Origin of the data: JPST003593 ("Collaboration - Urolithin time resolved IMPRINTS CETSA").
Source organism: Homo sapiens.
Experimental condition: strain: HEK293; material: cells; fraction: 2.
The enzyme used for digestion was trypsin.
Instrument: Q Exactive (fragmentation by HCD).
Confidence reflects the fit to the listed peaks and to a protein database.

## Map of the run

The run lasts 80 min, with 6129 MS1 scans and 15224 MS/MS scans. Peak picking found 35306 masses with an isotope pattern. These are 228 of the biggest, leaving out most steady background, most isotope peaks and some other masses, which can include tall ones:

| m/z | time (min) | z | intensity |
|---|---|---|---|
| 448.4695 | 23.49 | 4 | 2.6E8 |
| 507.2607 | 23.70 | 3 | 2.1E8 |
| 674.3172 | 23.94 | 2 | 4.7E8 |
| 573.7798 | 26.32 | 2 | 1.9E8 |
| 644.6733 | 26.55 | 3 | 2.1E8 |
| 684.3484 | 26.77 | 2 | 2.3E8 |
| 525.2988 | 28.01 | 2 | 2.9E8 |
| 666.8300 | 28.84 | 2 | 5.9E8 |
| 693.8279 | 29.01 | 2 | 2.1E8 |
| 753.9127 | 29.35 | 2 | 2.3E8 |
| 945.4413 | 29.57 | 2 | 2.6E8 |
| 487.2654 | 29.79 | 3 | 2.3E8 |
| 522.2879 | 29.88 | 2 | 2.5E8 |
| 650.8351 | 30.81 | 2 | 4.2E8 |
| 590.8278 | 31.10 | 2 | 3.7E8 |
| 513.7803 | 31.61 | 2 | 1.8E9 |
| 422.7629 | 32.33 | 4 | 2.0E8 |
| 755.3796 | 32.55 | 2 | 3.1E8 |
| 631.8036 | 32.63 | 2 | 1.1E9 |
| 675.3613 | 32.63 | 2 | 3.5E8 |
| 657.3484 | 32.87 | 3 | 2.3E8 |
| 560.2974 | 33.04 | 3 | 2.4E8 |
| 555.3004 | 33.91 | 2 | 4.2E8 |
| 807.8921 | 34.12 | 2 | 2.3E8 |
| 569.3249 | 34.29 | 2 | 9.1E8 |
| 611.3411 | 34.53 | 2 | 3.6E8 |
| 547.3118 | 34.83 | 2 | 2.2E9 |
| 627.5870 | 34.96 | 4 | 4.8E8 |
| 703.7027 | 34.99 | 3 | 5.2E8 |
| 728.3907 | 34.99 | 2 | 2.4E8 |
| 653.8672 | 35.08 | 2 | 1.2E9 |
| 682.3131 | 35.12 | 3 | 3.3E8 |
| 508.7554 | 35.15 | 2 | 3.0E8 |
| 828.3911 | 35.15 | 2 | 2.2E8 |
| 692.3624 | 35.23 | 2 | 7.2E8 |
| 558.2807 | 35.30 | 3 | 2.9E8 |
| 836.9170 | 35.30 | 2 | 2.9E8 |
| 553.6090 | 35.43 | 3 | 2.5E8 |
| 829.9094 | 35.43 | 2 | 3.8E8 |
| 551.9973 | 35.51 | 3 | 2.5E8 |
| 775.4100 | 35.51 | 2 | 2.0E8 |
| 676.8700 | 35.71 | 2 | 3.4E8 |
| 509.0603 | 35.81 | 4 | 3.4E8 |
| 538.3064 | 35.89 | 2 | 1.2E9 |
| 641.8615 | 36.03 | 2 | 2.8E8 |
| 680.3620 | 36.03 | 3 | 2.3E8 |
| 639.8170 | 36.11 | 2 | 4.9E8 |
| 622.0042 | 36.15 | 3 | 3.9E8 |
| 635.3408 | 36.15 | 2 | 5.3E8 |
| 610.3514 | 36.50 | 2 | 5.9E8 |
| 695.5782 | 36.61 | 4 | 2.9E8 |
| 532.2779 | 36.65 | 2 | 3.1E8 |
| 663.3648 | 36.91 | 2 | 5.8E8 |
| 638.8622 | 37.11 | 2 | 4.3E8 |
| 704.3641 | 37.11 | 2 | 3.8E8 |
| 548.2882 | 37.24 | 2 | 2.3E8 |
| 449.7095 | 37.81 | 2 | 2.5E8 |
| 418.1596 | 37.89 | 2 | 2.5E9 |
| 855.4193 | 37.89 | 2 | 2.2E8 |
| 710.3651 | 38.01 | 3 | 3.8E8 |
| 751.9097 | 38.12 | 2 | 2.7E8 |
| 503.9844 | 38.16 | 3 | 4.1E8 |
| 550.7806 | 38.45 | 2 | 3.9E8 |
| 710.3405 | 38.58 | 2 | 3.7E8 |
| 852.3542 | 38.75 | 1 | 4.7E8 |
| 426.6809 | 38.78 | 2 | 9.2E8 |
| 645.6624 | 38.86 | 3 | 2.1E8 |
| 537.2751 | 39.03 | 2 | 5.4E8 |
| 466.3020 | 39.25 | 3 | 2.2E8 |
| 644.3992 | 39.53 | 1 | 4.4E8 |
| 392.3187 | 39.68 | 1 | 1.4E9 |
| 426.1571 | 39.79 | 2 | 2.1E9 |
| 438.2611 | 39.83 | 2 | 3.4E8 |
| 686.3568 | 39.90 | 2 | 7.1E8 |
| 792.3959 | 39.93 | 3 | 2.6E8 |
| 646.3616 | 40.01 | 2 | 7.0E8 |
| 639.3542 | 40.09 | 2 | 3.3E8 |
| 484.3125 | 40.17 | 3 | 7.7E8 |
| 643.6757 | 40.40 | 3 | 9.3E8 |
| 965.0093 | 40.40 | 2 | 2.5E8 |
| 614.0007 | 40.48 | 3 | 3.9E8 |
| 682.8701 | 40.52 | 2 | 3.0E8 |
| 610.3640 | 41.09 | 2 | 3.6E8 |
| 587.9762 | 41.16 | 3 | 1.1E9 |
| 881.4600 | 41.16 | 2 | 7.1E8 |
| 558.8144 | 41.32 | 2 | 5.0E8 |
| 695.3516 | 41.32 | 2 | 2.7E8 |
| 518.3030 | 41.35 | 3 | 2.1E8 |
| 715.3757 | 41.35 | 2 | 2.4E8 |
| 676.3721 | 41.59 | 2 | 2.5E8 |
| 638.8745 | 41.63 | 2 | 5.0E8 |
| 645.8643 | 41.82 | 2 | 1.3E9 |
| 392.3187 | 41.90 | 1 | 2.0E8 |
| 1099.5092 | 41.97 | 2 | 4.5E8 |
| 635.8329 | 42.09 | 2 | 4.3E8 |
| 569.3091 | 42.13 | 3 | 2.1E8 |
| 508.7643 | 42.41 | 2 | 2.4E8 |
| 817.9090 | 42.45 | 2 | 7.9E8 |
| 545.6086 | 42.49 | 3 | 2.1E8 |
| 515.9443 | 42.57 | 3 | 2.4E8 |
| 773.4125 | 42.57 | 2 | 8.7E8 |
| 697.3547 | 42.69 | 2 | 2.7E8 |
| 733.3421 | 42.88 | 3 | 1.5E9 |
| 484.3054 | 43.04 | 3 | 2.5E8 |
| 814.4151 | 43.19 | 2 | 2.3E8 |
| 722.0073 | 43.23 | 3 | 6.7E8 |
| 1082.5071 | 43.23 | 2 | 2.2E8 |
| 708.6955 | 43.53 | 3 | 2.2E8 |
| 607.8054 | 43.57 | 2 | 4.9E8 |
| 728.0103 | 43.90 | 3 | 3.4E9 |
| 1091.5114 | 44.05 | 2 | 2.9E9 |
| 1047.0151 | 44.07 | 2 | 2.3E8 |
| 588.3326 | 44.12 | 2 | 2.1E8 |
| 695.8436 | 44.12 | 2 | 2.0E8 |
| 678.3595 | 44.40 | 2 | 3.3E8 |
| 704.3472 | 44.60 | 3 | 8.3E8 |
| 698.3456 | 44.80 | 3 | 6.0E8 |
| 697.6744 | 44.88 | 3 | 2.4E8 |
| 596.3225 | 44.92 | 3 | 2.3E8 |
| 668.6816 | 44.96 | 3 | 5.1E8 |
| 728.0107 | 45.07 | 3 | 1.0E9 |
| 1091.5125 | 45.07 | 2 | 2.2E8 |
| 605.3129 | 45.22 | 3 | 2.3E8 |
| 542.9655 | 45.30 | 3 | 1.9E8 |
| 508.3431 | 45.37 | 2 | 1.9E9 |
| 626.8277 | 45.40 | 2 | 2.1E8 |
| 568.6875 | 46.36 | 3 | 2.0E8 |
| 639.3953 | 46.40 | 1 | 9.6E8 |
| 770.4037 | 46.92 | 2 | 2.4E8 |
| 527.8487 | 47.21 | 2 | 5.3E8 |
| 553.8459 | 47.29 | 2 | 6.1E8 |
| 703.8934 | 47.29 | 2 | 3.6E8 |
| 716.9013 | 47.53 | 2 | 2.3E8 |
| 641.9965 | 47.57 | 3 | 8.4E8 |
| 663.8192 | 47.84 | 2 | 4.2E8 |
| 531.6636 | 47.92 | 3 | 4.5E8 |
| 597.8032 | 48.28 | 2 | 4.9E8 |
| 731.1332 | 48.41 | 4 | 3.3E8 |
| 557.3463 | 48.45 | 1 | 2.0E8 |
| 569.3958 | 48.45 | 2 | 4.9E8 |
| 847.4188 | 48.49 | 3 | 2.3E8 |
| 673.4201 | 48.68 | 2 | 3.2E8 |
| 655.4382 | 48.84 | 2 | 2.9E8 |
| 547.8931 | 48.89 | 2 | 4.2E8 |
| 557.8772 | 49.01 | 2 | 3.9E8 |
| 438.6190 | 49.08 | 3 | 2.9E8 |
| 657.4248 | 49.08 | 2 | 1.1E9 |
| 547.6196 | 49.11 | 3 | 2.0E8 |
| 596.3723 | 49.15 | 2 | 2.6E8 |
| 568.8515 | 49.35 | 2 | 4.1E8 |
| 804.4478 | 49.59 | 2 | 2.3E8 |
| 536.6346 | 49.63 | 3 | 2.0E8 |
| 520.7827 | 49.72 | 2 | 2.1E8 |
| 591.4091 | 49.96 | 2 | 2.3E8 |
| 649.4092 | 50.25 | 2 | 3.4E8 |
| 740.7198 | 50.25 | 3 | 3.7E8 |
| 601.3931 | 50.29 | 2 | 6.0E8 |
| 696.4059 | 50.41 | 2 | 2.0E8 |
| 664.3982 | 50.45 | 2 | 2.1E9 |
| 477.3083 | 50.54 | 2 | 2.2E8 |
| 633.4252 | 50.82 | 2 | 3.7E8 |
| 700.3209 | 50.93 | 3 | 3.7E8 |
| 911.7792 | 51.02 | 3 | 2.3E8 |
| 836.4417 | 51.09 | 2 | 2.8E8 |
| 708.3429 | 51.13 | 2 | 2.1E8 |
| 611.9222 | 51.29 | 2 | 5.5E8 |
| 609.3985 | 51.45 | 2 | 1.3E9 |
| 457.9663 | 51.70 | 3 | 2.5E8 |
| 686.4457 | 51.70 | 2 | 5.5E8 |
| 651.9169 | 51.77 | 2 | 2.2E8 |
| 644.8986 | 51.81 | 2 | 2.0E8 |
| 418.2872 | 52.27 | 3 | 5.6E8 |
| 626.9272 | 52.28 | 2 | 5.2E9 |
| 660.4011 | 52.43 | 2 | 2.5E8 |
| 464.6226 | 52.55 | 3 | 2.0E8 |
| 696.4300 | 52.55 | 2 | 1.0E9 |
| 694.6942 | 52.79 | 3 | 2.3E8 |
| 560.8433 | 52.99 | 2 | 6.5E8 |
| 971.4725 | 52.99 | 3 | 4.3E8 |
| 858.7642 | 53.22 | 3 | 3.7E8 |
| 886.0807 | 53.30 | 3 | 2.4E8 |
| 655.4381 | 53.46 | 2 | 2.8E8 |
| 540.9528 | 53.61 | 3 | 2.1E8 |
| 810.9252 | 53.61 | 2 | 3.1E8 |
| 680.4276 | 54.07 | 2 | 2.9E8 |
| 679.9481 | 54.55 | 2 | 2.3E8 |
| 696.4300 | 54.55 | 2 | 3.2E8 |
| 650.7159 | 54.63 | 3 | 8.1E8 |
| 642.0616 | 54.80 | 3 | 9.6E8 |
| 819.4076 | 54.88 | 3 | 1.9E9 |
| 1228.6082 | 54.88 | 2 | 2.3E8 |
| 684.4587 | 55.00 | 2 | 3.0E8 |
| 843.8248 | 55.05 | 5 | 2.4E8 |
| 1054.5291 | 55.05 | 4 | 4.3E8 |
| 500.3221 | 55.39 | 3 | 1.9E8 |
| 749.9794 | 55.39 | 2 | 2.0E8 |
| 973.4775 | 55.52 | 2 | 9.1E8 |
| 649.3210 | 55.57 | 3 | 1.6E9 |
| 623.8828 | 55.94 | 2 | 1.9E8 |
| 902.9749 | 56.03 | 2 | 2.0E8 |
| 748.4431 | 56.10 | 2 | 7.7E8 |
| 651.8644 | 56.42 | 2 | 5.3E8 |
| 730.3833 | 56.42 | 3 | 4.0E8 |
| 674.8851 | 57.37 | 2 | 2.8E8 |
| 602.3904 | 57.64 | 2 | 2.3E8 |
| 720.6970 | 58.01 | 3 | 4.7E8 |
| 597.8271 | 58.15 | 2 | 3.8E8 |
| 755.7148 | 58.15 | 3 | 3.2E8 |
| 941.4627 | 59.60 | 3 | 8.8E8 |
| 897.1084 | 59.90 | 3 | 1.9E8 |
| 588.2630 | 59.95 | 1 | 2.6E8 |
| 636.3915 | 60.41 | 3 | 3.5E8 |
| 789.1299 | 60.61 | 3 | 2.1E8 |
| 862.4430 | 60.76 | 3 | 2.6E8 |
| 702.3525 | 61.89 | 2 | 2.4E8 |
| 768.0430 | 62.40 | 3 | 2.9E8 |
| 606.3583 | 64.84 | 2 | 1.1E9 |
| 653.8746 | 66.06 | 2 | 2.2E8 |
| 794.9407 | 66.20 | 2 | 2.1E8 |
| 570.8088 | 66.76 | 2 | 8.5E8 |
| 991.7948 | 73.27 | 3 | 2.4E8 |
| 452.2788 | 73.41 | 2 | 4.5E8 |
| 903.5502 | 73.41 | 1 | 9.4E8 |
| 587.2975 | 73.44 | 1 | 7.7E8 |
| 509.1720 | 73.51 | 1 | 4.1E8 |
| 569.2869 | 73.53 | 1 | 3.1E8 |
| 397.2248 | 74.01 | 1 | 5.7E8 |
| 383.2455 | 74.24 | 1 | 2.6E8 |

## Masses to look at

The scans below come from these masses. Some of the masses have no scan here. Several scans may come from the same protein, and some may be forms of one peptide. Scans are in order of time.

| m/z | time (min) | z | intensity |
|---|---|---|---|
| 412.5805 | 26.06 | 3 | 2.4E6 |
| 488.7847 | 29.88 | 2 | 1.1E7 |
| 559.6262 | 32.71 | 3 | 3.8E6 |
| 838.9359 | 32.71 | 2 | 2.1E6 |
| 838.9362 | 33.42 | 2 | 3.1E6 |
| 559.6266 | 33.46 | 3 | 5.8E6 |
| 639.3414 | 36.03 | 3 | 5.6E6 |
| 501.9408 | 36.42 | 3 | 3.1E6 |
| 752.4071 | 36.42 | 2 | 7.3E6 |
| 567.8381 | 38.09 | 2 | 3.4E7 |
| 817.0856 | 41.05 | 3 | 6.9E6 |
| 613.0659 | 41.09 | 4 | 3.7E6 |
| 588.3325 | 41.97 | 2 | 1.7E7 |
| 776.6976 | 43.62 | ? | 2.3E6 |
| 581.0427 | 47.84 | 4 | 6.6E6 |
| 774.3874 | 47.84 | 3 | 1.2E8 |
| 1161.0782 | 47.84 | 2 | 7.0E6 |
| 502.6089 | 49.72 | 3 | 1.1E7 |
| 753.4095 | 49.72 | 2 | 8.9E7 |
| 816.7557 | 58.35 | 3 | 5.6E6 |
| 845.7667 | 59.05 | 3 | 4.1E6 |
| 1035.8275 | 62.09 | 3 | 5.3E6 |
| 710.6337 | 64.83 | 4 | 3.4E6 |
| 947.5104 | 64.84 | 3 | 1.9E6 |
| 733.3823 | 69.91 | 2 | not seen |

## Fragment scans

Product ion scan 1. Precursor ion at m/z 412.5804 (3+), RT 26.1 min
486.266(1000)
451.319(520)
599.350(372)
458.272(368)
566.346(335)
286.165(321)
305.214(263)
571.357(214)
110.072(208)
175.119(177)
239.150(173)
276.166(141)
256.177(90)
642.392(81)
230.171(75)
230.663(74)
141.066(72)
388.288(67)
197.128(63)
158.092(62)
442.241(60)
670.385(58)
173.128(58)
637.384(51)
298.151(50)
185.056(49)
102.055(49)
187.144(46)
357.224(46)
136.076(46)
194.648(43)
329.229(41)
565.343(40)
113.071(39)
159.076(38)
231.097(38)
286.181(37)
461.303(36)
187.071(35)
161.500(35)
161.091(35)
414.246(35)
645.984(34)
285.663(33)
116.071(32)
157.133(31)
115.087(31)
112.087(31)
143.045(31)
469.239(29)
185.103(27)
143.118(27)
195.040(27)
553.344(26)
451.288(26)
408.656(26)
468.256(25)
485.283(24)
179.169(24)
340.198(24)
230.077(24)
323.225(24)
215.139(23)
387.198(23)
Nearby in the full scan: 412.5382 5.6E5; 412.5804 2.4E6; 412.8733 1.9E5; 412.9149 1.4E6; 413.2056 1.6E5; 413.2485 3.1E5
Candidates:
* VRTELADK(tmtpro) (near certain)
Assignments:
  451.319 y1
  566.346 y2
  637.384 y3
  256.177 b2
  357.224 b3
  486.266 b4
  599.350 b5
  670.385 b6
  239.150 b2-NH3
  340.198 b3-NH3
  468.256 b4-H2O
  469.239 b4-NH3
  329.229 a3
  458.272 a4
  571.357 a5
  642.392 a6
  159.076 int. AD-CO
  187.071 int. AD
  231.097 int. TE
  387.198 int. RTE
  102.055 imm(E)
  112.087 imm(R-NH3)
  305.214 intact tag

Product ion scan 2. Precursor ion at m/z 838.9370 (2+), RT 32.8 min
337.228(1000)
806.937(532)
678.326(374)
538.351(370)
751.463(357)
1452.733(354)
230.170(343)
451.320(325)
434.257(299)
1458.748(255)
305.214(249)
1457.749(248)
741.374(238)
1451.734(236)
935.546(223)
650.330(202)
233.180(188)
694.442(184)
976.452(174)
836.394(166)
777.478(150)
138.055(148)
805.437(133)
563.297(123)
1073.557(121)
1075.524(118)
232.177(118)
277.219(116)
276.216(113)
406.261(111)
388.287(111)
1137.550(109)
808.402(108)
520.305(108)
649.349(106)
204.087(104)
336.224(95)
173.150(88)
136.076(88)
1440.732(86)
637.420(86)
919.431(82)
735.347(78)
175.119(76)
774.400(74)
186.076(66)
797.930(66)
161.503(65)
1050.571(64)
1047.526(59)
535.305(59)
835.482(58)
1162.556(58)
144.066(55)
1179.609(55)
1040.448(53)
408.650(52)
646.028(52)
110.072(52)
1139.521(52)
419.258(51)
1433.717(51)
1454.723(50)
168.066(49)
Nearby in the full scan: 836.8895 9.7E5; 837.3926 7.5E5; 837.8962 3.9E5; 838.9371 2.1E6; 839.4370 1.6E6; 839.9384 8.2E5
Candidates:
* (tmtpro)-EEN(deam)GTM(ox)GVSK(tmtpro) (near certain)
Assignments:
  451.320 y1
  538.351 y2
  637.420 y3
  694.442 y4
  434.257 b1
  563.297 b2
  678.326 b3
  735.347 b4
  836.394 b5
  1040.448 b7
  1139.521 b8
  777.478 y5-CH4SO
  935.546 y7-CH4SO
  1050.571 y8-CH4SO
  1179.609 y9-CH4SO
  919.431 b6-CH4SO
  976.452 b7-CH4SO
  1075.524 b8-CH4SO
  1162.556 b9-CH4SO
  406.261 a1
  535.305 a2
  650.330 a3
  808.402 a5
  806.937 parent-CH4SO++
  305.214 intact tag

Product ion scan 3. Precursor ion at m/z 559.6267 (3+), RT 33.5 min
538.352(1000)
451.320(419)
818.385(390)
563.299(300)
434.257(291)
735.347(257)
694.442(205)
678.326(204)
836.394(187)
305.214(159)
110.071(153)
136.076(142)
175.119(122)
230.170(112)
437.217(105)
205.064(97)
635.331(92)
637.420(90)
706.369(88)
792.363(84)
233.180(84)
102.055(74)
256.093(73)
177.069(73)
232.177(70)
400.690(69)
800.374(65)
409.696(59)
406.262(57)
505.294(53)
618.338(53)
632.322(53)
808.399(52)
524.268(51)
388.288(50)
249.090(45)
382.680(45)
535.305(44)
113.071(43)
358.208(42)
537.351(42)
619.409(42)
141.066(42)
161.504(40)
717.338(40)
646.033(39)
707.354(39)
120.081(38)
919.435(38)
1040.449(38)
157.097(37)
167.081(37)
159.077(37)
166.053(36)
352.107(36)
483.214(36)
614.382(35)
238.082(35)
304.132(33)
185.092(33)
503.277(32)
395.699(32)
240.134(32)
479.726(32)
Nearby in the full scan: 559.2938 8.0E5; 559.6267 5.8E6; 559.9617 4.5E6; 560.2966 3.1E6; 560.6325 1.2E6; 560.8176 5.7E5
Same neutral mass as scan 2, in a different charge state. The peaks in common include that scan's b3, b4, b5, b7, y1, y2, y3 and y4.
Candidates:
* (tmtpro)-EEN(deam)GTM(ox)GVSK(tmtpro) (near certain)
Assignments:
  451.320 y1
  538.352 y2
  637.420 y3
  694.442 y4
  434.257 b1
  563.299 b2
  678.326 b3
  735.347 b4
  836.394 b5
  1040.449 b7
  619.409 y3-H2O
  717.338 b4-H2O
  818.385 b5-H2O
  919.435 b6-CH4SO
  406.262 a1
  535.305 a2
  707.354 a4
  808.399 a5
  141.066 int. GT-H2O
  157.097 int. GV
  159.077 int. GT
  177.069 int. M(ox)G-CO
  205.064 int. M(ox)G
  249.090 int. TM(ox)
  304.132 int. M(ox)GV
  102.055 imm(E)
  305.214 intact tag

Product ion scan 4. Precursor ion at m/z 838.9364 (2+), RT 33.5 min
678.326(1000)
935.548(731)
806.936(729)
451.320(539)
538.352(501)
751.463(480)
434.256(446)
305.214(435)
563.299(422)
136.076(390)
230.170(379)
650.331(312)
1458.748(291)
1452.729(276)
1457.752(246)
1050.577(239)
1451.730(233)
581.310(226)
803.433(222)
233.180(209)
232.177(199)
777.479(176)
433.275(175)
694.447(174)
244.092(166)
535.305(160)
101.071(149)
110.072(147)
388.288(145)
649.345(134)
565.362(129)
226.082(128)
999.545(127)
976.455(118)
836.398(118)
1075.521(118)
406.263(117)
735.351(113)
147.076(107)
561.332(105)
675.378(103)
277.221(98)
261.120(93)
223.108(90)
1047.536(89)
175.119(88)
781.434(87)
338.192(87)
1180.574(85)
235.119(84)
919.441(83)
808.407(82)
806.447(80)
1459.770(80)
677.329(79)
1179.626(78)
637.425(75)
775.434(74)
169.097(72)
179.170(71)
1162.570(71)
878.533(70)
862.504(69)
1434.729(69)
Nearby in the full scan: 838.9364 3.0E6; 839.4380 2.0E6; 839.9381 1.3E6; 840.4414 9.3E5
Same neutral mass as scan 3, in a different charge state and at about the same time. Shared peaks include that scan's b2, b3, b4, b5, y1, y2, y3 and y4.
Candidates:
* (tmtpro)-EEN(deam)GTM(ox)GVSK(tmtpro) (near certain)
Assignments:
  451.320 y1
  538.352 y2
  637.425 y3
  694.447 y4
  999.545 y7
  434.256 b1
  563.299 b2
  678.326 b3
  735.351 b4
  836.398 b5
  777.479 y5-CH4SO
  935.548 y7-CH4SO
  1050.577 y8-CH4SO
  976.455 b7-CH4SO
  1075.521 b8-CH4SO
  406.263 a1
  535.305 a2
  650.331 a3
  806.936 parent-CH4SO++
  305.214 intact tag

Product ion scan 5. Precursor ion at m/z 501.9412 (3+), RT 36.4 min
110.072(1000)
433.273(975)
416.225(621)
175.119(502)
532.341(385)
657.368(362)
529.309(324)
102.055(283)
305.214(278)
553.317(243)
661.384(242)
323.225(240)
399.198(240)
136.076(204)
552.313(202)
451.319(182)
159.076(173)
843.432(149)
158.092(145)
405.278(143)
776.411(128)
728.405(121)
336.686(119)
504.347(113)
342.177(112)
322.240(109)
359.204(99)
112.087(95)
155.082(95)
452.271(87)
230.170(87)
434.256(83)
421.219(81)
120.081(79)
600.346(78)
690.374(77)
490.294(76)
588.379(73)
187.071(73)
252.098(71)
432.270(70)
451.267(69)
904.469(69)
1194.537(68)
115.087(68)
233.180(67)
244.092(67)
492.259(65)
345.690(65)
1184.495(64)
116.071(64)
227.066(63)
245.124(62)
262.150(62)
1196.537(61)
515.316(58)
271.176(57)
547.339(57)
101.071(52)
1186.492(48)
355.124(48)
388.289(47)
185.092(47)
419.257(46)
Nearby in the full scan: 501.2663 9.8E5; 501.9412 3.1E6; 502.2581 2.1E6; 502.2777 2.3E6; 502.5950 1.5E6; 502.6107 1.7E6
Candidates:
* (tmtpro)-QVEN(deam)AGAIGPSR (near certain)
Assignments:
  175.119 y1
  262.150 y2
  359.204 y3
  416.225 y4
  529.309 y5
  600.346 y6
  657.368 y7
  728.405 y8
  843.432 y9
  433.273 b1
  532.341 b2
  661.384 b3
  776.411 b4
  904.469 b6
  158.092 y1-NH3
  245.124 y2-NH3
  342.177 y3-NH3
  399.198 y4-NH3
  515.316 b2-NH3
  405.278 a1
  504.347 a2
  155.082 int. GP
  159.076 int. N(deam)A-CO
  185.092 int. PS
  187.071 int. N(deam)A
  244.092 int. N(deam)AG
  101.071 imm(Q)
  102.055 imm(E)
  112.087 imm(R-NH3)
  305.214 intact tag

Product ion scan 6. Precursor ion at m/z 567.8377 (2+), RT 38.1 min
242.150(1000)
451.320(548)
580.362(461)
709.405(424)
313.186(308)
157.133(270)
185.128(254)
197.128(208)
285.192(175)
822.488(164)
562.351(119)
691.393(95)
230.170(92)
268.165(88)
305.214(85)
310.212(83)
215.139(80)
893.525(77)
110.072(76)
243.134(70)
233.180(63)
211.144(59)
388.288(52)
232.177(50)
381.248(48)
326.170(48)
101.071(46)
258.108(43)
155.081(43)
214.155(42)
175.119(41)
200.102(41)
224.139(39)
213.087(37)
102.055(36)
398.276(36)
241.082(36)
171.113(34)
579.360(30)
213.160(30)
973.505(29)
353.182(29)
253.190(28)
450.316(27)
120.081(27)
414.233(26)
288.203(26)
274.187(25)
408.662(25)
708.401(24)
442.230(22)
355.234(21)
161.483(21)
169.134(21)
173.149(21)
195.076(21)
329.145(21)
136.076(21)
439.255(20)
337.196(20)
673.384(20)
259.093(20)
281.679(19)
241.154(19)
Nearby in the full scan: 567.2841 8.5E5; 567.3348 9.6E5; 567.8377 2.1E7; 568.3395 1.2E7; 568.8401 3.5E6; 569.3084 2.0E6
Candidates:
* GALALEEK(tmtpro) (near certain)
Assignments:
  451.320 y1
  580.362 y2
  709.405 y3
  822.488 y4
  893.525 y5
  242.150 b3
  313.186 b4
  562.351 y2-H2O
  691.393 y3-H2O
  224.139 b3-H2O
  101.071 a2
  214.155 a3
  285.192 a4
  157.133 int. AL-CO
  185.128 int. AL
  215.139 int. LE-CO
  241.082 int. EE-H2O
  243.134 int. LE
  259.093 int. EE
  102.055 imm(E)
  305.214 intact tag

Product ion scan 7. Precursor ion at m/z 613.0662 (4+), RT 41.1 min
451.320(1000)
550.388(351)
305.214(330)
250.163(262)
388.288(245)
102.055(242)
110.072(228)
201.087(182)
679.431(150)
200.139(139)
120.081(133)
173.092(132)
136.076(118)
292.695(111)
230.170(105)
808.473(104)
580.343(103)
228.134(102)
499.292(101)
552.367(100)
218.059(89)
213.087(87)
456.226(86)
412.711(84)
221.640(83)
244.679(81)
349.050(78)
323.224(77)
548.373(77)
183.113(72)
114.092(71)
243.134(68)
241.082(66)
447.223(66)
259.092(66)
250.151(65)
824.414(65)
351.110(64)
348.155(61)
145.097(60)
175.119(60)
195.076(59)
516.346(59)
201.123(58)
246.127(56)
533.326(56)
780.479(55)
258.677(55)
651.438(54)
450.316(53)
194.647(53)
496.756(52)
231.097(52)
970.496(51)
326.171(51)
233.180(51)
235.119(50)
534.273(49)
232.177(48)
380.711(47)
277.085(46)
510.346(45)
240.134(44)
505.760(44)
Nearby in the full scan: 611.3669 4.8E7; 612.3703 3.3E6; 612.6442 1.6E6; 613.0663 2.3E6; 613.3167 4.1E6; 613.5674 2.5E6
Candidates:
* K(tmtpro)M(ox)EDSVGC(cam)LETAEEVK(tmtpro) (toss-up)
* (tmtpro)-KM(ox)EDSVGC(cam)LETAEEVK(tmtpro) (toss-up)
Assignments (first sequence):
  451.320 y1
  550.388 y2
  679.431 y3
  808.473 y4
  580.343 b2
  824.414 b4
  412.711 b4++
  456.226 b5++
  505.760 b6++
  534.273 b7++
  516.346 b2-CH4SO
  447.223 b5-H2O++
  496.756 b6-H2O++
  102.055 imm(E)
  305.214 intact tag

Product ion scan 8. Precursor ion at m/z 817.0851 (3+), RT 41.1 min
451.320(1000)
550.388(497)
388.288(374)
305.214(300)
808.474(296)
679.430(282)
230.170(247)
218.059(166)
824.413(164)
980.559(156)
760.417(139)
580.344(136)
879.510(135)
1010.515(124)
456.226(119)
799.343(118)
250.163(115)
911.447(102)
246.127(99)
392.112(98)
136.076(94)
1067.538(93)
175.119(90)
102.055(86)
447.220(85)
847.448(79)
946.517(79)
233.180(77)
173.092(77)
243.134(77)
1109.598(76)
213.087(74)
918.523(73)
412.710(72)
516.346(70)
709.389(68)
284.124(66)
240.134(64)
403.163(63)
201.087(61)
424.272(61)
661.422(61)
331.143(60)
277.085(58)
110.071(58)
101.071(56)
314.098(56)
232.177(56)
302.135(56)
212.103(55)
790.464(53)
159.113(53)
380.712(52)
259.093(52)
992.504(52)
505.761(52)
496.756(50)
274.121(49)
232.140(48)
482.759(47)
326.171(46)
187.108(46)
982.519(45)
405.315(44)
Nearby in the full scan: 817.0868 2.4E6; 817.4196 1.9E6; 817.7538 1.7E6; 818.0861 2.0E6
Candidates:
* K(tmtpro)M(ox)EDSVGC(cam)LETAEEVK(tmtpro) (very likely)
Assignments:
  451.320 y1
  550.388 y2
  679.430 y3
  808.474 y4
  879.510 y5
  980.559 y6
  1109.598 y7
  580.344 b2
  709.389 b3
  824.413 b4
  412.710 b4++
  911.447 b5
  456.226 b5++
  1010.515 b6
  505.761 b6++
  1067.538 b7
  661.422 y3-H2O
  790.464 y4-H2O
  516.346 b2-CH4SO
  760.417 b4-CH4SO
  847.448 b5-CH4SO
  447.220 b5-H2O++
  946.517 b6-CH4SO
  992.504 b6-H2O
  496.756 b6-H2O++
  405.315 a1
  982.519 a6
  159.113 int. SV-CO
  173.092 int. TA
  187.108 int. SV
  201.087 int. AE
  218.059 int. GC(cam)
  243.134 int. LE
  246.127 int. C(cam)L-CO
  259.093 int. EE
  274.121 int. C(cam)L
  277.085 int. M(ox)E
  284.124 int. DSV-H2O
  302.135 int. DSV
  331.143 int. GC(cam)L
  392.112 int. M(ox)ED
  403.163 int. C(cam)LE
  102.055 imm(E)
  305.214 intact tag

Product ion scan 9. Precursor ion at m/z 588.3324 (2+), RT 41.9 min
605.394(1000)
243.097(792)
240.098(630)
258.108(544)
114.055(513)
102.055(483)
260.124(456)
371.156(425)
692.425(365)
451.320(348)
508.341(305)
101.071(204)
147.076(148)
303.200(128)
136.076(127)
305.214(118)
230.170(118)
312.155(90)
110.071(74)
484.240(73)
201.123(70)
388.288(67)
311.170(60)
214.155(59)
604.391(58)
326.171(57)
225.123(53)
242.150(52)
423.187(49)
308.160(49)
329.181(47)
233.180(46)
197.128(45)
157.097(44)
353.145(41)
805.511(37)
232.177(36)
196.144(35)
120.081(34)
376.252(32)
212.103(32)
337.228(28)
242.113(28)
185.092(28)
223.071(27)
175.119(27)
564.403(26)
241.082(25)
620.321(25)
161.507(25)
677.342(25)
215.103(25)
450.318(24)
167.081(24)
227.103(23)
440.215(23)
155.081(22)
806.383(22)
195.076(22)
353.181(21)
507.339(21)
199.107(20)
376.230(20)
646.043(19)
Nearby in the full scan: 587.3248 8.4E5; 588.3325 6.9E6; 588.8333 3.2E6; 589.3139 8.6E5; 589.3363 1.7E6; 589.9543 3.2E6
Candidates:
* (ac)-AEQLSPGK(tmtpro) (near certain)
Assignments:
  451.320 y1
  508.341 y2
  605.394 y3
  692.425 y4
  805.511 y5
  114.055 b1
  243.097 b2
  371.156 b3
  484.240 b4
  353.145 b3-H2O
  215.103 a2
  155.081 int. PG
  157.097 int. SP-CO
  167.081 int. SP-H2O
  185.092 int. SP
  201.123 int. LS
  214.155 int. QL-CO
  240.098 int. EQ-H2O
  242.113 int. SPG
  242.150 int. QL
  258.108 int. EQ
  311.170 int. QLS-H2O
  329.181 int. QLS
  101.071 imm(Q)
  102.055 imm(E)
  305.214 intact tag

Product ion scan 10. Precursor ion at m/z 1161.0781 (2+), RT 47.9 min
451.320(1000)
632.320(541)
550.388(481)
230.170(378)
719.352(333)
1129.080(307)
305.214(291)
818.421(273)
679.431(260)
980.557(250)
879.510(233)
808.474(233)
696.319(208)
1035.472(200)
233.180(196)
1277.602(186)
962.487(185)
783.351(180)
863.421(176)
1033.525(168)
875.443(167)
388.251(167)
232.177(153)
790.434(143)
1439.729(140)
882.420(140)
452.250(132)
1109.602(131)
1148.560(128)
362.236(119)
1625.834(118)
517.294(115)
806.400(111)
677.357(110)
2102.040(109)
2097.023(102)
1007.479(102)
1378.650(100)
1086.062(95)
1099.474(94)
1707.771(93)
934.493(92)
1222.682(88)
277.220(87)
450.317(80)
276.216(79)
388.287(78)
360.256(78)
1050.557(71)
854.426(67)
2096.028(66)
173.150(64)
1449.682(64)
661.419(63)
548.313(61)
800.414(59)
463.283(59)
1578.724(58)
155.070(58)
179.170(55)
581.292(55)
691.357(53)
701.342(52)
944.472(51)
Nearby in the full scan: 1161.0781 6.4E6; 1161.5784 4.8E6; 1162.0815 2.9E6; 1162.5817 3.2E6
Compared with scan 8, this peptide measures about 128.09 Da lighter. Recurring here: scan 8's y1, y2, y3, y4, y5, y6 and y7. Moved by the same mass: scan 8's b2 to 452.250 (b1 here), b3 to 581.292 (b2 here), b4 to 696.319 (b3 here), b5 to 783.351 (b4 here), b6 to 882.420 (b5 here).
Candidates:
* (tmtpro)-M(ox)EDSVGC(cam)LETAEEVK(tmtpro) (near certain)
Assignments:
  451.320 y1
  550.388 y2
  679.431 y3
  808.474 y4
  879.510 y5
  980.557 y6
  1109.602 y7
  1222.682 y8
  1439.729 y10
  1625.834 y12
  452.250 b1
  581.292 b2
  696.319 b3
  783.351 b4
  882.420 b5
  1099.474 b7
  661.419 y3-H2O
  517.294 b2-CH4SO
  632.320 b3-CH4SO
  719.352 b4-CH4SO
  818.421 b5-CH4SO
  875.443 b6-CH4SO
  1035.472 b7-CH4SO
  1148.560 b8-CH4SO
  1277.602 b9-CH4SO
  1378.650 b10-CH4SO
  1449.682 b11-CH4SO
  1578.724 b12-CH4SO
  1707.771 b13-CH4SO
  854.426 a5
  1129.080 parent-CH4SO++
  305.214 intact tag

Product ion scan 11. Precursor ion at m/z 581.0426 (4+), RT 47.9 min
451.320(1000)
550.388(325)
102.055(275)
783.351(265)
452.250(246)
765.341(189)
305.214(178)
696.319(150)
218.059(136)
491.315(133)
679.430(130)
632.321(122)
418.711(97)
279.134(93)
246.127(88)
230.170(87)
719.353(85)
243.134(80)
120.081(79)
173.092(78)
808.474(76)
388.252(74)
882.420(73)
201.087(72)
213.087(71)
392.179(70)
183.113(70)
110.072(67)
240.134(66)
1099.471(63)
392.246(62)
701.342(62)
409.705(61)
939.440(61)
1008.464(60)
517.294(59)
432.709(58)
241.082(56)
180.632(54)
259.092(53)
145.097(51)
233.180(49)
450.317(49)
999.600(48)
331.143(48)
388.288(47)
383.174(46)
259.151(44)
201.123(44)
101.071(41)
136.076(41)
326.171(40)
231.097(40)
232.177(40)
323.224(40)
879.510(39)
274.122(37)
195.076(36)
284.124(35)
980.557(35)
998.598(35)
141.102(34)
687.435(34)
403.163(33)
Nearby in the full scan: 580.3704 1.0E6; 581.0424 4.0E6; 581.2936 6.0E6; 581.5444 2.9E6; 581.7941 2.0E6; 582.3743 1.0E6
Same neutral mass as scan 10, at another charge and at about the same time. The peaks in common include that scan's b5, b7, y1, y2, y3, y4, y5 and y6.
Candidates:
* (tmtpro)-M(ox)EDSVGC(cam)LETAEEVK(tmtpro) (near certain)
Assignments:
  451.320 y1
  550.388 y2
  679.430 y3
  808.474 y4
  879.510 y5
  980.557 y6
  452.250 b1
  696.319 b3
  783.351 b4
  882.420 b5
  939.440 b6
  1099.471 b7
  517.294 b2-CH4SO
  632.321 b3-CH4SO
  719.353 b4-CH4SO
  765.341 b4-H2O
  145.097 int. TA-CO
  173.092 int. TA
  201.087 int. AE
  213.087 int. ET-H2O
  218.059 int. GC(cam)
  231.097 int. ET
  241.082 int. EE-H2O
  243.134 int. LE
  246.127 int. C(cam)L-CO
  259.092 int. EE
  274.122 int. C(cam)L
  331.143 int. GC(cam)L
  403.163 int. C(cam)LE
  102.055 imm(E)
  305.214 intact tag

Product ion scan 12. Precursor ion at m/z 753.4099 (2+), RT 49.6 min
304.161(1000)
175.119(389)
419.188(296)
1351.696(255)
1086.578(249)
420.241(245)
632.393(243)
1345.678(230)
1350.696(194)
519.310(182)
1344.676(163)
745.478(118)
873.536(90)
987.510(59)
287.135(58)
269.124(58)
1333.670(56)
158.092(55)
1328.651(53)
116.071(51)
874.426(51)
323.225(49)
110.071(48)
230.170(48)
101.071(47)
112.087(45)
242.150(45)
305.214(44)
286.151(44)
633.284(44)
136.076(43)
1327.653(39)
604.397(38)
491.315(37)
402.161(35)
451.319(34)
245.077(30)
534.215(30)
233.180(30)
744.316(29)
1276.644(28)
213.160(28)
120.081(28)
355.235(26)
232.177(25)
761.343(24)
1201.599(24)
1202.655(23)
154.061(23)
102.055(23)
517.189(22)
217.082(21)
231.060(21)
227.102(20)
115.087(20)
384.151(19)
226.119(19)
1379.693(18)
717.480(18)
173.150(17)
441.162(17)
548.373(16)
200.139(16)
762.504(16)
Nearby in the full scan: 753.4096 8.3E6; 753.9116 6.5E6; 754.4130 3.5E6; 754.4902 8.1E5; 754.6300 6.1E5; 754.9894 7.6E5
Candidates:
* (tmtpro)-DVLLQVDDER (near certain)
Assignments:
  175.119 y1
  304.161 y2
  419.188 y3
  534.215 y4
  633.284 y5
  761.343 y6
  874.426 y7
  987.510 y8
  1086.578 y9
  420.241 b1
  519.310 b2
  632.393 b3
  745.478 b4
  873.536 b5
  1202.655 b8
  158.092 y1-NH3
  286.151 y2-H2O
  287.135 y2-NH3
  402.161 y3-NH3
  517.189 y4-NH3
  744.316 y6-NH3
  491.315 a2
  604.397 a3
  717.480 a4
  213.160 int. VL
  217.082 int. DE-CO
  231.060 int. DD
  242.150 int. LQ
  245.077 int. DE
  355.235 int. LLQ
  101.071 imm(Q)
  102.055 imm(E)
  112.087 imm(R-NH3)
  305.214 intact tag

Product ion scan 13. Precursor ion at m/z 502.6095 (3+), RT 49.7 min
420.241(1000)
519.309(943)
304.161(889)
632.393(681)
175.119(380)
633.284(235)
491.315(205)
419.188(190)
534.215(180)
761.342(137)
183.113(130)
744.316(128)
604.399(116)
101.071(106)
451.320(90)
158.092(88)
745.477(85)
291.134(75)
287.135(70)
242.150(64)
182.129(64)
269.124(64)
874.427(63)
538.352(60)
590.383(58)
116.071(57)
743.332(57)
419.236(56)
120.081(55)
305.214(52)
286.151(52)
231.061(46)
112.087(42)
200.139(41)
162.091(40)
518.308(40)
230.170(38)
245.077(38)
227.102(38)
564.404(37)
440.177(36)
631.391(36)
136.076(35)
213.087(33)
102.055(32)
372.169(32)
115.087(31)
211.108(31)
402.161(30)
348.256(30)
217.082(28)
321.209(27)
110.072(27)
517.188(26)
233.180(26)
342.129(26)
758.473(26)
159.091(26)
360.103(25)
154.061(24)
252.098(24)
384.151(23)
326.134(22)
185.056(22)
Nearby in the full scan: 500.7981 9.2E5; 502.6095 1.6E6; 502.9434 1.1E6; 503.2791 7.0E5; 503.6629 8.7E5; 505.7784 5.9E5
The same neutral mass as scan 12, in a different charge state and at about the same time. The peaks in common include scan 12's b4, y1, y2, y3, y4, y5, y6 and y7.
Candidates:
* (tmtpro)-DVLLQVDDER (near certain)
Assignments:
  175.119 y1
  304.161 y2
  419.188 y3
  534.215 y4
  633.284 y5
  761.342 y6
  874.427 y7
  420.241 b1
  519.309 b2
  632.393 b3
  745.477 b4
  158.092 y1-NH3
  286.151 y2-H2O
  287.135 y2-NH3
  402.161 y3-NH3
  517.188 y4-NH3
  743.332 y6-H2O
  744.316 y6-NH3
  372.169 y6-H2O++
  491.315 a2
  604.399 a3
  217.082 int. DE-CO
  231.061 int. DD
  242.150 int. LQ
  245.077 int. DE
  360.103 int. DDE
  101.071 imm(Q)
  102.055 imm(E)
  112.087 imm(R-NH3)
  305.214 intact tag

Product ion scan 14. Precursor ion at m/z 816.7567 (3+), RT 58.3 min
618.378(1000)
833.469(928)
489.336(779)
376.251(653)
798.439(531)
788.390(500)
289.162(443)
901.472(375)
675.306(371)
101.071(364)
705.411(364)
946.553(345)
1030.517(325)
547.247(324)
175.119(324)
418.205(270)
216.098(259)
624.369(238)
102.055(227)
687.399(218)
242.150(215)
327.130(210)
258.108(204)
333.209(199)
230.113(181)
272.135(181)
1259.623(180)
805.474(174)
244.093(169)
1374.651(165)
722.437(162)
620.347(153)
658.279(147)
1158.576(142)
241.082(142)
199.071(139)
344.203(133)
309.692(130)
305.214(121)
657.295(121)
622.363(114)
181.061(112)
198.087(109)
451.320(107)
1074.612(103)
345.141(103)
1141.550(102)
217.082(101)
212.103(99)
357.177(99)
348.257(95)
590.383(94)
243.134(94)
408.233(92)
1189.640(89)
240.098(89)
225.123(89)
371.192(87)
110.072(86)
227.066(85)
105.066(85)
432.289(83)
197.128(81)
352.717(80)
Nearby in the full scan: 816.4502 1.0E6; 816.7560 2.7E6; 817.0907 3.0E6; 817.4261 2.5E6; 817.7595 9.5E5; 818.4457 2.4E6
Candidates:
* (tmtpro)-ALESQLQDTQELLQEENR (near certain)
Assignments:
  175.119 y1
  289.162 y2
  418.205 y3
  547.247 y4
  675.306 y5
  788.390 y6
  901.472 y7
  1030.517 y8
  1158.576 y9
  1259.623 y10
  1374.651 y11
  376.251 b1
  489.336 b2
  618.378 b3
  705.411 b4
  833.469 b5
  946.553 b6
  1074.612 b7
  1189.640 b8
  272.135 y2-NH3
  657.295 y5-H2O
  658.279 y5-NH3
  1141.550 y9-NH3
  687.399 b4-H2O
  348.257 a1
  590.383 a3
  805.474 a5
  198.087 int. SQ-H2O
  199.071 int. ES-H2O
  212.103 int. TQ-H2O
  216.098 int. SQ
  217.082 int. ES
  225.123 int. LE-H2O
  230.113 int. TQ
  240.098 int. QE-H2O
  242.150 int. QL
  243.134 int. LE
  244.093 int. QD
  258.108 int. QE
  327.130 int. ESQ-H2O
  345.141 int. ESQ
  357.177 int. LQD
  371.192 int. QEL
  101.071 imm(Q)
  102.055 imm(E)
  305.214 intact tag

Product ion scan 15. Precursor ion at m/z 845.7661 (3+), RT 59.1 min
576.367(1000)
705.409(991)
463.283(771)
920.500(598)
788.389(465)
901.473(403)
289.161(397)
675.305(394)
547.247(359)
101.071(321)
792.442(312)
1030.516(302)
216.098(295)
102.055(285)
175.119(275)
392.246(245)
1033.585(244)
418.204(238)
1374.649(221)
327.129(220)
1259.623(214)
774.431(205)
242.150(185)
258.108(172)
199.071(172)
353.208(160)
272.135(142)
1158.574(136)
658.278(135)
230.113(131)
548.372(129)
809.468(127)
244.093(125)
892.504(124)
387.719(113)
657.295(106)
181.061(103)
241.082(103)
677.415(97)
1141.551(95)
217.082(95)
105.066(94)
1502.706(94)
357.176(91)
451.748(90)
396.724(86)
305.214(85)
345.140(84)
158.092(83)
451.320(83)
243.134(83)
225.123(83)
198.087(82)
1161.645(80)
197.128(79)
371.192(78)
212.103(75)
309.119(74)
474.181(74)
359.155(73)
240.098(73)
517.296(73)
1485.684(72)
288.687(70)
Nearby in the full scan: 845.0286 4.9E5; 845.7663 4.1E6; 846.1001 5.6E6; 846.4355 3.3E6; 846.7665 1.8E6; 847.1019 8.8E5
Against scan 14, this peptide measures about 87.03 Da heavier. The peaks in common include scan 14's y4, y5, y6, y7, y8, y9, y10 and y11. Shifted by that mass: scan 14's b1 to 463.283 (b2 here), b2 to 576.367 (b3 here), b3 to 705.409 (b4 here), b4 to 792.442 (b5 here), b5 to 920.500 (b6 here).
Candidates:
* (tmtpro)-SALESQLQDTQELLQEENR (near certain)
Assignments:
  175.119 y1
  289.161 y2
  418.204 y3
  547.247 y4
  675.305 y5
  788.389 y6
  901.473 y7
  1030.516 y8
  1158.574 y9
  1259.623 y10
  1374.649 y11
  1502.706 y12
  392.246 b1
  463.283 b2
  576.367 b3
  705.409 b4
  792.442 b5
  920.500 b6
  1033.585 b7
  1161.645 b8
  158.092 y1-NH3
  272.135 y2-NH3
  657.295 y5-H2O
  658.278 y5-NH3
  1141.551 y9-NH3
  1485.684 y12-NH3
  774.431 b5-H2O
  548.372 a3
  677.415 a4
  892.504 a6
  198.087 int. SQ-H2O
  199.071 int. ES-H2O
  212.103 int. TQ-H2O
  216.098 int. SQ
  217.082 int. ES
  225.123 int. LE-H2O
  230.113 int. TQ
  240.098 int. QE-H2O
  242.150 int. QL
  243.134 int. LE
  244.093 int. QD
  258.108 int. QE
  327.129 int. ESQ-H2O
  345.140 int. ESQ
  357.176 int. LQD
  359.155 int. TQE
  371.192 int. QEL
  474.181 int. DTQE
  101.071 imm(Q)
  102.055 imm(E)
  305.214 intact tag

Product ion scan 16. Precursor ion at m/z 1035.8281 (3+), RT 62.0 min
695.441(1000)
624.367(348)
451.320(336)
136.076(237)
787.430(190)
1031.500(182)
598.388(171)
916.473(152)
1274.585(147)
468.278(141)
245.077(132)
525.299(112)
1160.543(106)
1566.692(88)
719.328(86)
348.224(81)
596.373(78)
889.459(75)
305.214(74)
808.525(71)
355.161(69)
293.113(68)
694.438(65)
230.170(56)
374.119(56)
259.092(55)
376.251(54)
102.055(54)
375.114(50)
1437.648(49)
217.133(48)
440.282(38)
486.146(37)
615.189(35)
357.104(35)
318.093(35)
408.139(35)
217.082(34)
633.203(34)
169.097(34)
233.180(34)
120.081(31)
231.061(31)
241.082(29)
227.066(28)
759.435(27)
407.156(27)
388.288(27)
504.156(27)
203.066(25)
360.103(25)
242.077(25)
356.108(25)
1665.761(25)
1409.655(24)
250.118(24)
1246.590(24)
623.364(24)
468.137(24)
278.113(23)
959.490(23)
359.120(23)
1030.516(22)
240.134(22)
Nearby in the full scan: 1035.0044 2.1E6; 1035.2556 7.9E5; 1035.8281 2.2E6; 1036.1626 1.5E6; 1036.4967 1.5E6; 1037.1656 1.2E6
Candidates:
* (tmtpro)-YGVYEDENYEVGSDDEEIPFK(tmtpro) (near certain)
Assignments:
  451.320 y1
  598.388 y2
  695.441 y3
  348.224 y3++
  808.525 y4
  468.278 b1
  525.299 b2
  624.367 b3
  787.430 b4
  916.473 b5
  1031.500 b6
  1160.543 b7
  1274.585 b8
  1437.648 b9
  1566.692 b10
  1665.761 b11
  440.282 a1
  596.373 a3
  759.435 a4
  1246.590 a8
  1409.655 a9
  203.066 int. SD
  217.082 int. ED-CO
  227.066 int. ED-H2O
  231.061 int. DD
  241.082 int. EE-H2O
  245.077 int. ED
  250.118 int. NY-CO
  259.092 int. EE
  278.113 int. NY
  293.113 int. YE
  318.093 int. SDD
  356.108 int. EDE-H2O
  359.120 int. DEN
  360.103 int. DDE
  374.119 int. EDE
  375.114 int. GSDD
  407.156 int. ENY
  408.139 int. YED
  102.055 imm(E)
  120.081 imm(F)
  136.076 imm(Y)
  305.214 intact tag

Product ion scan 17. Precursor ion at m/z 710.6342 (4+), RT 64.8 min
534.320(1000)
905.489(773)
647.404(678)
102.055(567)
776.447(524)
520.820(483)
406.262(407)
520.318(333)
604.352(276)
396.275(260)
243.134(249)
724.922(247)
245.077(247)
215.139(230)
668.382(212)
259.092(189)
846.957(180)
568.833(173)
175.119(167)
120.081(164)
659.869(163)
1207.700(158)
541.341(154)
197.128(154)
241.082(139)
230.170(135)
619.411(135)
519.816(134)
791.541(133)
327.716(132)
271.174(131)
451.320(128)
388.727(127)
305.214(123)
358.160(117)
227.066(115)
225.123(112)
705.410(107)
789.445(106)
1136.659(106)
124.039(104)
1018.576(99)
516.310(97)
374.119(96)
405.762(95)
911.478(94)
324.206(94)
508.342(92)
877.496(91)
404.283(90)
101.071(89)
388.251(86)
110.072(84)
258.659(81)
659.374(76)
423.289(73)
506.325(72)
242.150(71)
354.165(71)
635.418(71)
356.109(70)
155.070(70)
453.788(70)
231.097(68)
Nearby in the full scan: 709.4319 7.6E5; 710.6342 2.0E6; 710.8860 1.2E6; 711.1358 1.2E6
Candidates:
* (tmtpro)-TQLEELEDELQATEDAK(tmtpro)LR (near certain)
Assignments:
  175.119 y1
  791.541 y4
  396.275 y4++
  453.788 y5++
  1136.659 y7
  568.833 y7++
  1207.700 y8
  604.352 y8++
  668.382 y9++
  724.922 y10++
  789.445 y11++
  846.957 y12++
  911.478 y13++
  406.262 b1
  534.320 b2
  647.404 b3
  776.447 b4
  905.489 b5
  1018.576 b6
  271.174 y2-NH3
  659.374 y9-H2O++
  659.869 y9-NH3++
  516.310 b2-H2O
  506.325 a2
  619.411 a3
  877.496 a5
  215.139 int. LE-CO
  225.123 int. LE-H2O
  227.066 int. ED-H2O
  231.097 int. TE
  241.082 int. EE-H2O
  242.150 int. QL
  243.134 int. LE
  245.077 int. ED
  259.092 int. EE
  356.109 int. EDE-H2O
  358.160 int. LED
  374.119 int. EDE
  101.071 imm(Q)
  102.055 imm(E)
  305.214 intact tag

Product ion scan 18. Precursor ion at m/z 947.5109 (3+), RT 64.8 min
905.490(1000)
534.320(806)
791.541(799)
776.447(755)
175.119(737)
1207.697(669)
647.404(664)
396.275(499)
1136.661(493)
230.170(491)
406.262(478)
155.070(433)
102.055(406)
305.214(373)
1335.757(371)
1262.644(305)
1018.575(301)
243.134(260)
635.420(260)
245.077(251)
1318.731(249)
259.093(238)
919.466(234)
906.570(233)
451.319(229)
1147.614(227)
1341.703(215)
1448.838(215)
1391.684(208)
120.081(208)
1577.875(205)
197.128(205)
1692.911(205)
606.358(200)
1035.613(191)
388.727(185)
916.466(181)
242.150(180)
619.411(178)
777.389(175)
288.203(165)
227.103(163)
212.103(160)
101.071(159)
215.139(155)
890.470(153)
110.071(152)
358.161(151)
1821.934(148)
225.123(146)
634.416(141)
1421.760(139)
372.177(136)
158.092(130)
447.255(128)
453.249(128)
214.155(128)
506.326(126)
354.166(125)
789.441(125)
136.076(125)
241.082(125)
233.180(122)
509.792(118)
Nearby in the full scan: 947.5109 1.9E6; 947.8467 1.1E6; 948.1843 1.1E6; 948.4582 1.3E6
Candidates:
* (tmtpro)-TQLEELEDELQATEDAK(tmtpro)LR via the M+1 peak (near certain)
Assignments:
  175.119 y1
  288.203 y2
  791.541 y4
  396.275 y4++
  906.570 y5
  1035.613 y6
  1136.661 y7
  1207.697 y8
  1335.757 y9
  1448.838 y10
  1577.875 y11
  789.441 y11++
  1692.911 y12
  406.262 b1
  534.320 b2
  647.404 b3
  776.447 b4
  905.490 b5
  1018.575 b6
  1147.614 b7
  1262.644 b8
  1391.684 b9
  158.092 y1-NH3
  509.792 y6-NH3++
  1318.731 y9-NH3
  506.326 a2
  619.411 a3
  214.155 int. QL-CO
  215.139 int. LE-CO
  225.123 int. LE-H2O
  241.082 int. EE-H2O
  242.150 int. QL
  243.134 int. LE
  245.077 int. ED
  259.093 int. EE
  354.166 int. LEE-H2O
  358.161 int. LED
  372.177 int. LEE
  101.071 imm(Q)
  102.055 imm(E)
  305.214 intact tag

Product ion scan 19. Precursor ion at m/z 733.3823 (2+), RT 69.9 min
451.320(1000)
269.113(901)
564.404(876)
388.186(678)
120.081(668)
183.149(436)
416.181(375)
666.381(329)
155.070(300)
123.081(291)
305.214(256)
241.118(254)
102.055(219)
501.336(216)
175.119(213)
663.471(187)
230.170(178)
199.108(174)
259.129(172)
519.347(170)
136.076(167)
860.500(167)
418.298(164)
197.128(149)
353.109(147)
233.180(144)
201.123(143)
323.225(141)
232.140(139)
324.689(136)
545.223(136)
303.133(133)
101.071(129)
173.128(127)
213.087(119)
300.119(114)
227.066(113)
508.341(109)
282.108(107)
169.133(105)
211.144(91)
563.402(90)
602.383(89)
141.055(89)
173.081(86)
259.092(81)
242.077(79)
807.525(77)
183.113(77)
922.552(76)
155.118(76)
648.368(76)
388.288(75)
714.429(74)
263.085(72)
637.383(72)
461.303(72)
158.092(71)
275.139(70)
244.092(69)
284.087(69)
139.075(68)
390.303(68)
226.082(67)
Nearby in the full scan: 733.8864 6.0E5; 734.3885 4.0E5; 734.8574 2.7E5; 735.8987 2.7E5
Candidates: no confident match

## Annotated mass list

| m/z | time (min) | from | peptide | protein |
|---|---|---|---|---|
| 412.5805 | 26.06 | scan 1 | VRTELADK(tmtpro) | MYH9 |
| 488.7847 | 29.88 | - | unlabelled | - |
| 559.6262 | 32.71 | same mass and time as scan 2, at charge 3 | (tmtpro)-EEN(deam)GTM(ox)GVSK(tmtpro) | THOC2 |
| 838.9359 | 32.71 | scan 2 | (tmtpro)-EEN(deam)GTM(ox)GVSK(tmtpro) | THOC2 |
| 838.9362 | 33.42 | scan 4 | (tmtpro)-EEN(deam)GTM(ox)GVSK(tmtpro) | THOC2 |
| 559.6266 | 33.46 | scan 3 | (tmtpro)-EEN(deam)GTM(ox)GVSK(tmtpro) | THOC2 |
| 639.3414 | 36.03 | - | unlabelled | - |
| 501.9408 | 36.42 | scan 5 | (tmtpro)-QVEN(deam)AGAIGPSR | SEPTIN9 |
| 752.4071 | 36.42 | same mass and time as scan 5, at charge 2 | (tmtpro)-QVEN(deam)AGAIGPSR | SEPTIN9 |
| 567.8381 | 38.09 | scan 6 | GALALEEK(tmtpro) | MYH9 |
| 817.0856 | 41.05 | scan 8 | K(tmtpro)M(ox)EDSVGC(cam)LETAEEVK(tmtpro) | MYH9 |
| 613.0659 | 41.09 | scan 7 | K(tmtpro)M(ox)EDSVGC(cam)LETAEEVK(tmtpro) (site uncertain) | MYH9 |
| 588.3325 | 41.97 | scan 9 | (ac)-AEQLSPGK(tmtpro) | RNF113A |
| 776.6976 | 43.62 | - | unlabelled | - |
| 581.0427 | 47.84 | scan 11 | (tmtpro)-M(ox)EDSVGC(cam)LETAEEVK(tmtpro) | MYH9 |
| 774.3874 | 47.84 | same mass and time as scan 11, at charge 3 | (tmtpro)-M(ox)EDSVGC(cam)LETAEEVK(tmtpro) | MYH9 |
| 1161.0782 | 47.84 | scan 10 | (tmtpro)-M(ox)EDSVGC(cam)LETAEEVK(tmtpro) | MYH9 |
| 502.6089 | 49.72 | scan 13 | (tmtpro)-DVLLQVDDER | MYH9 |
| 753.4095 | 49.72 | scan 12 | (tmtpro)-DVLLQVDDER | MYH9 |
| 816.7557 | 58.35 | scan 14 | (tmtpro)-ALESQLQDTQELLQEENR | MYH9 |
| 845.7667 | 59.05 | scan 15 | (tmtpro)-SALESQLQDTQELLQEENR | MYH9 |
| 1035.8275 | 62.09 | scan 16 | (tmtpro)-YGVYEDENYEVGSDDEEIPFK(tmtpro) | RNF113A |
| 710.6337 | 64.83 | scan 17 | (tmtpro)-TQLEELEDELQATEDAK(tmtpro)LR | MYH9 (or a close relative) |
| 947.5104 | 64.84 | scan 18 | (tmtpro)-TQLEELEDELQATEDAK(tmtpro)LR via the M+1 peak | MYH9 (or a close relative) |
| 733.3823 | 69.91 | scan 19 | unlabelled | - |

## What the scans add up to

- Scans 1, 6, 7, 8, 10, 11, 12, 13, 14, 15, 17 and 18: 8 peptides of Myosin-9 (MYH9, P35579). These scans cover residues 1267-1274, 1304-1322, 1372-1387, 1539-1557, 1717-1724 and 1846-1855 of its 1960 residues. 1 of the peptides could also come from a close relative.
- Scans 9 and 16: 2 peptides of E3 ubiquitin-protein ligase RNF113A (RNF113A, O15541). These scans cover residues 2-9 and 241-261 of its 343 residues.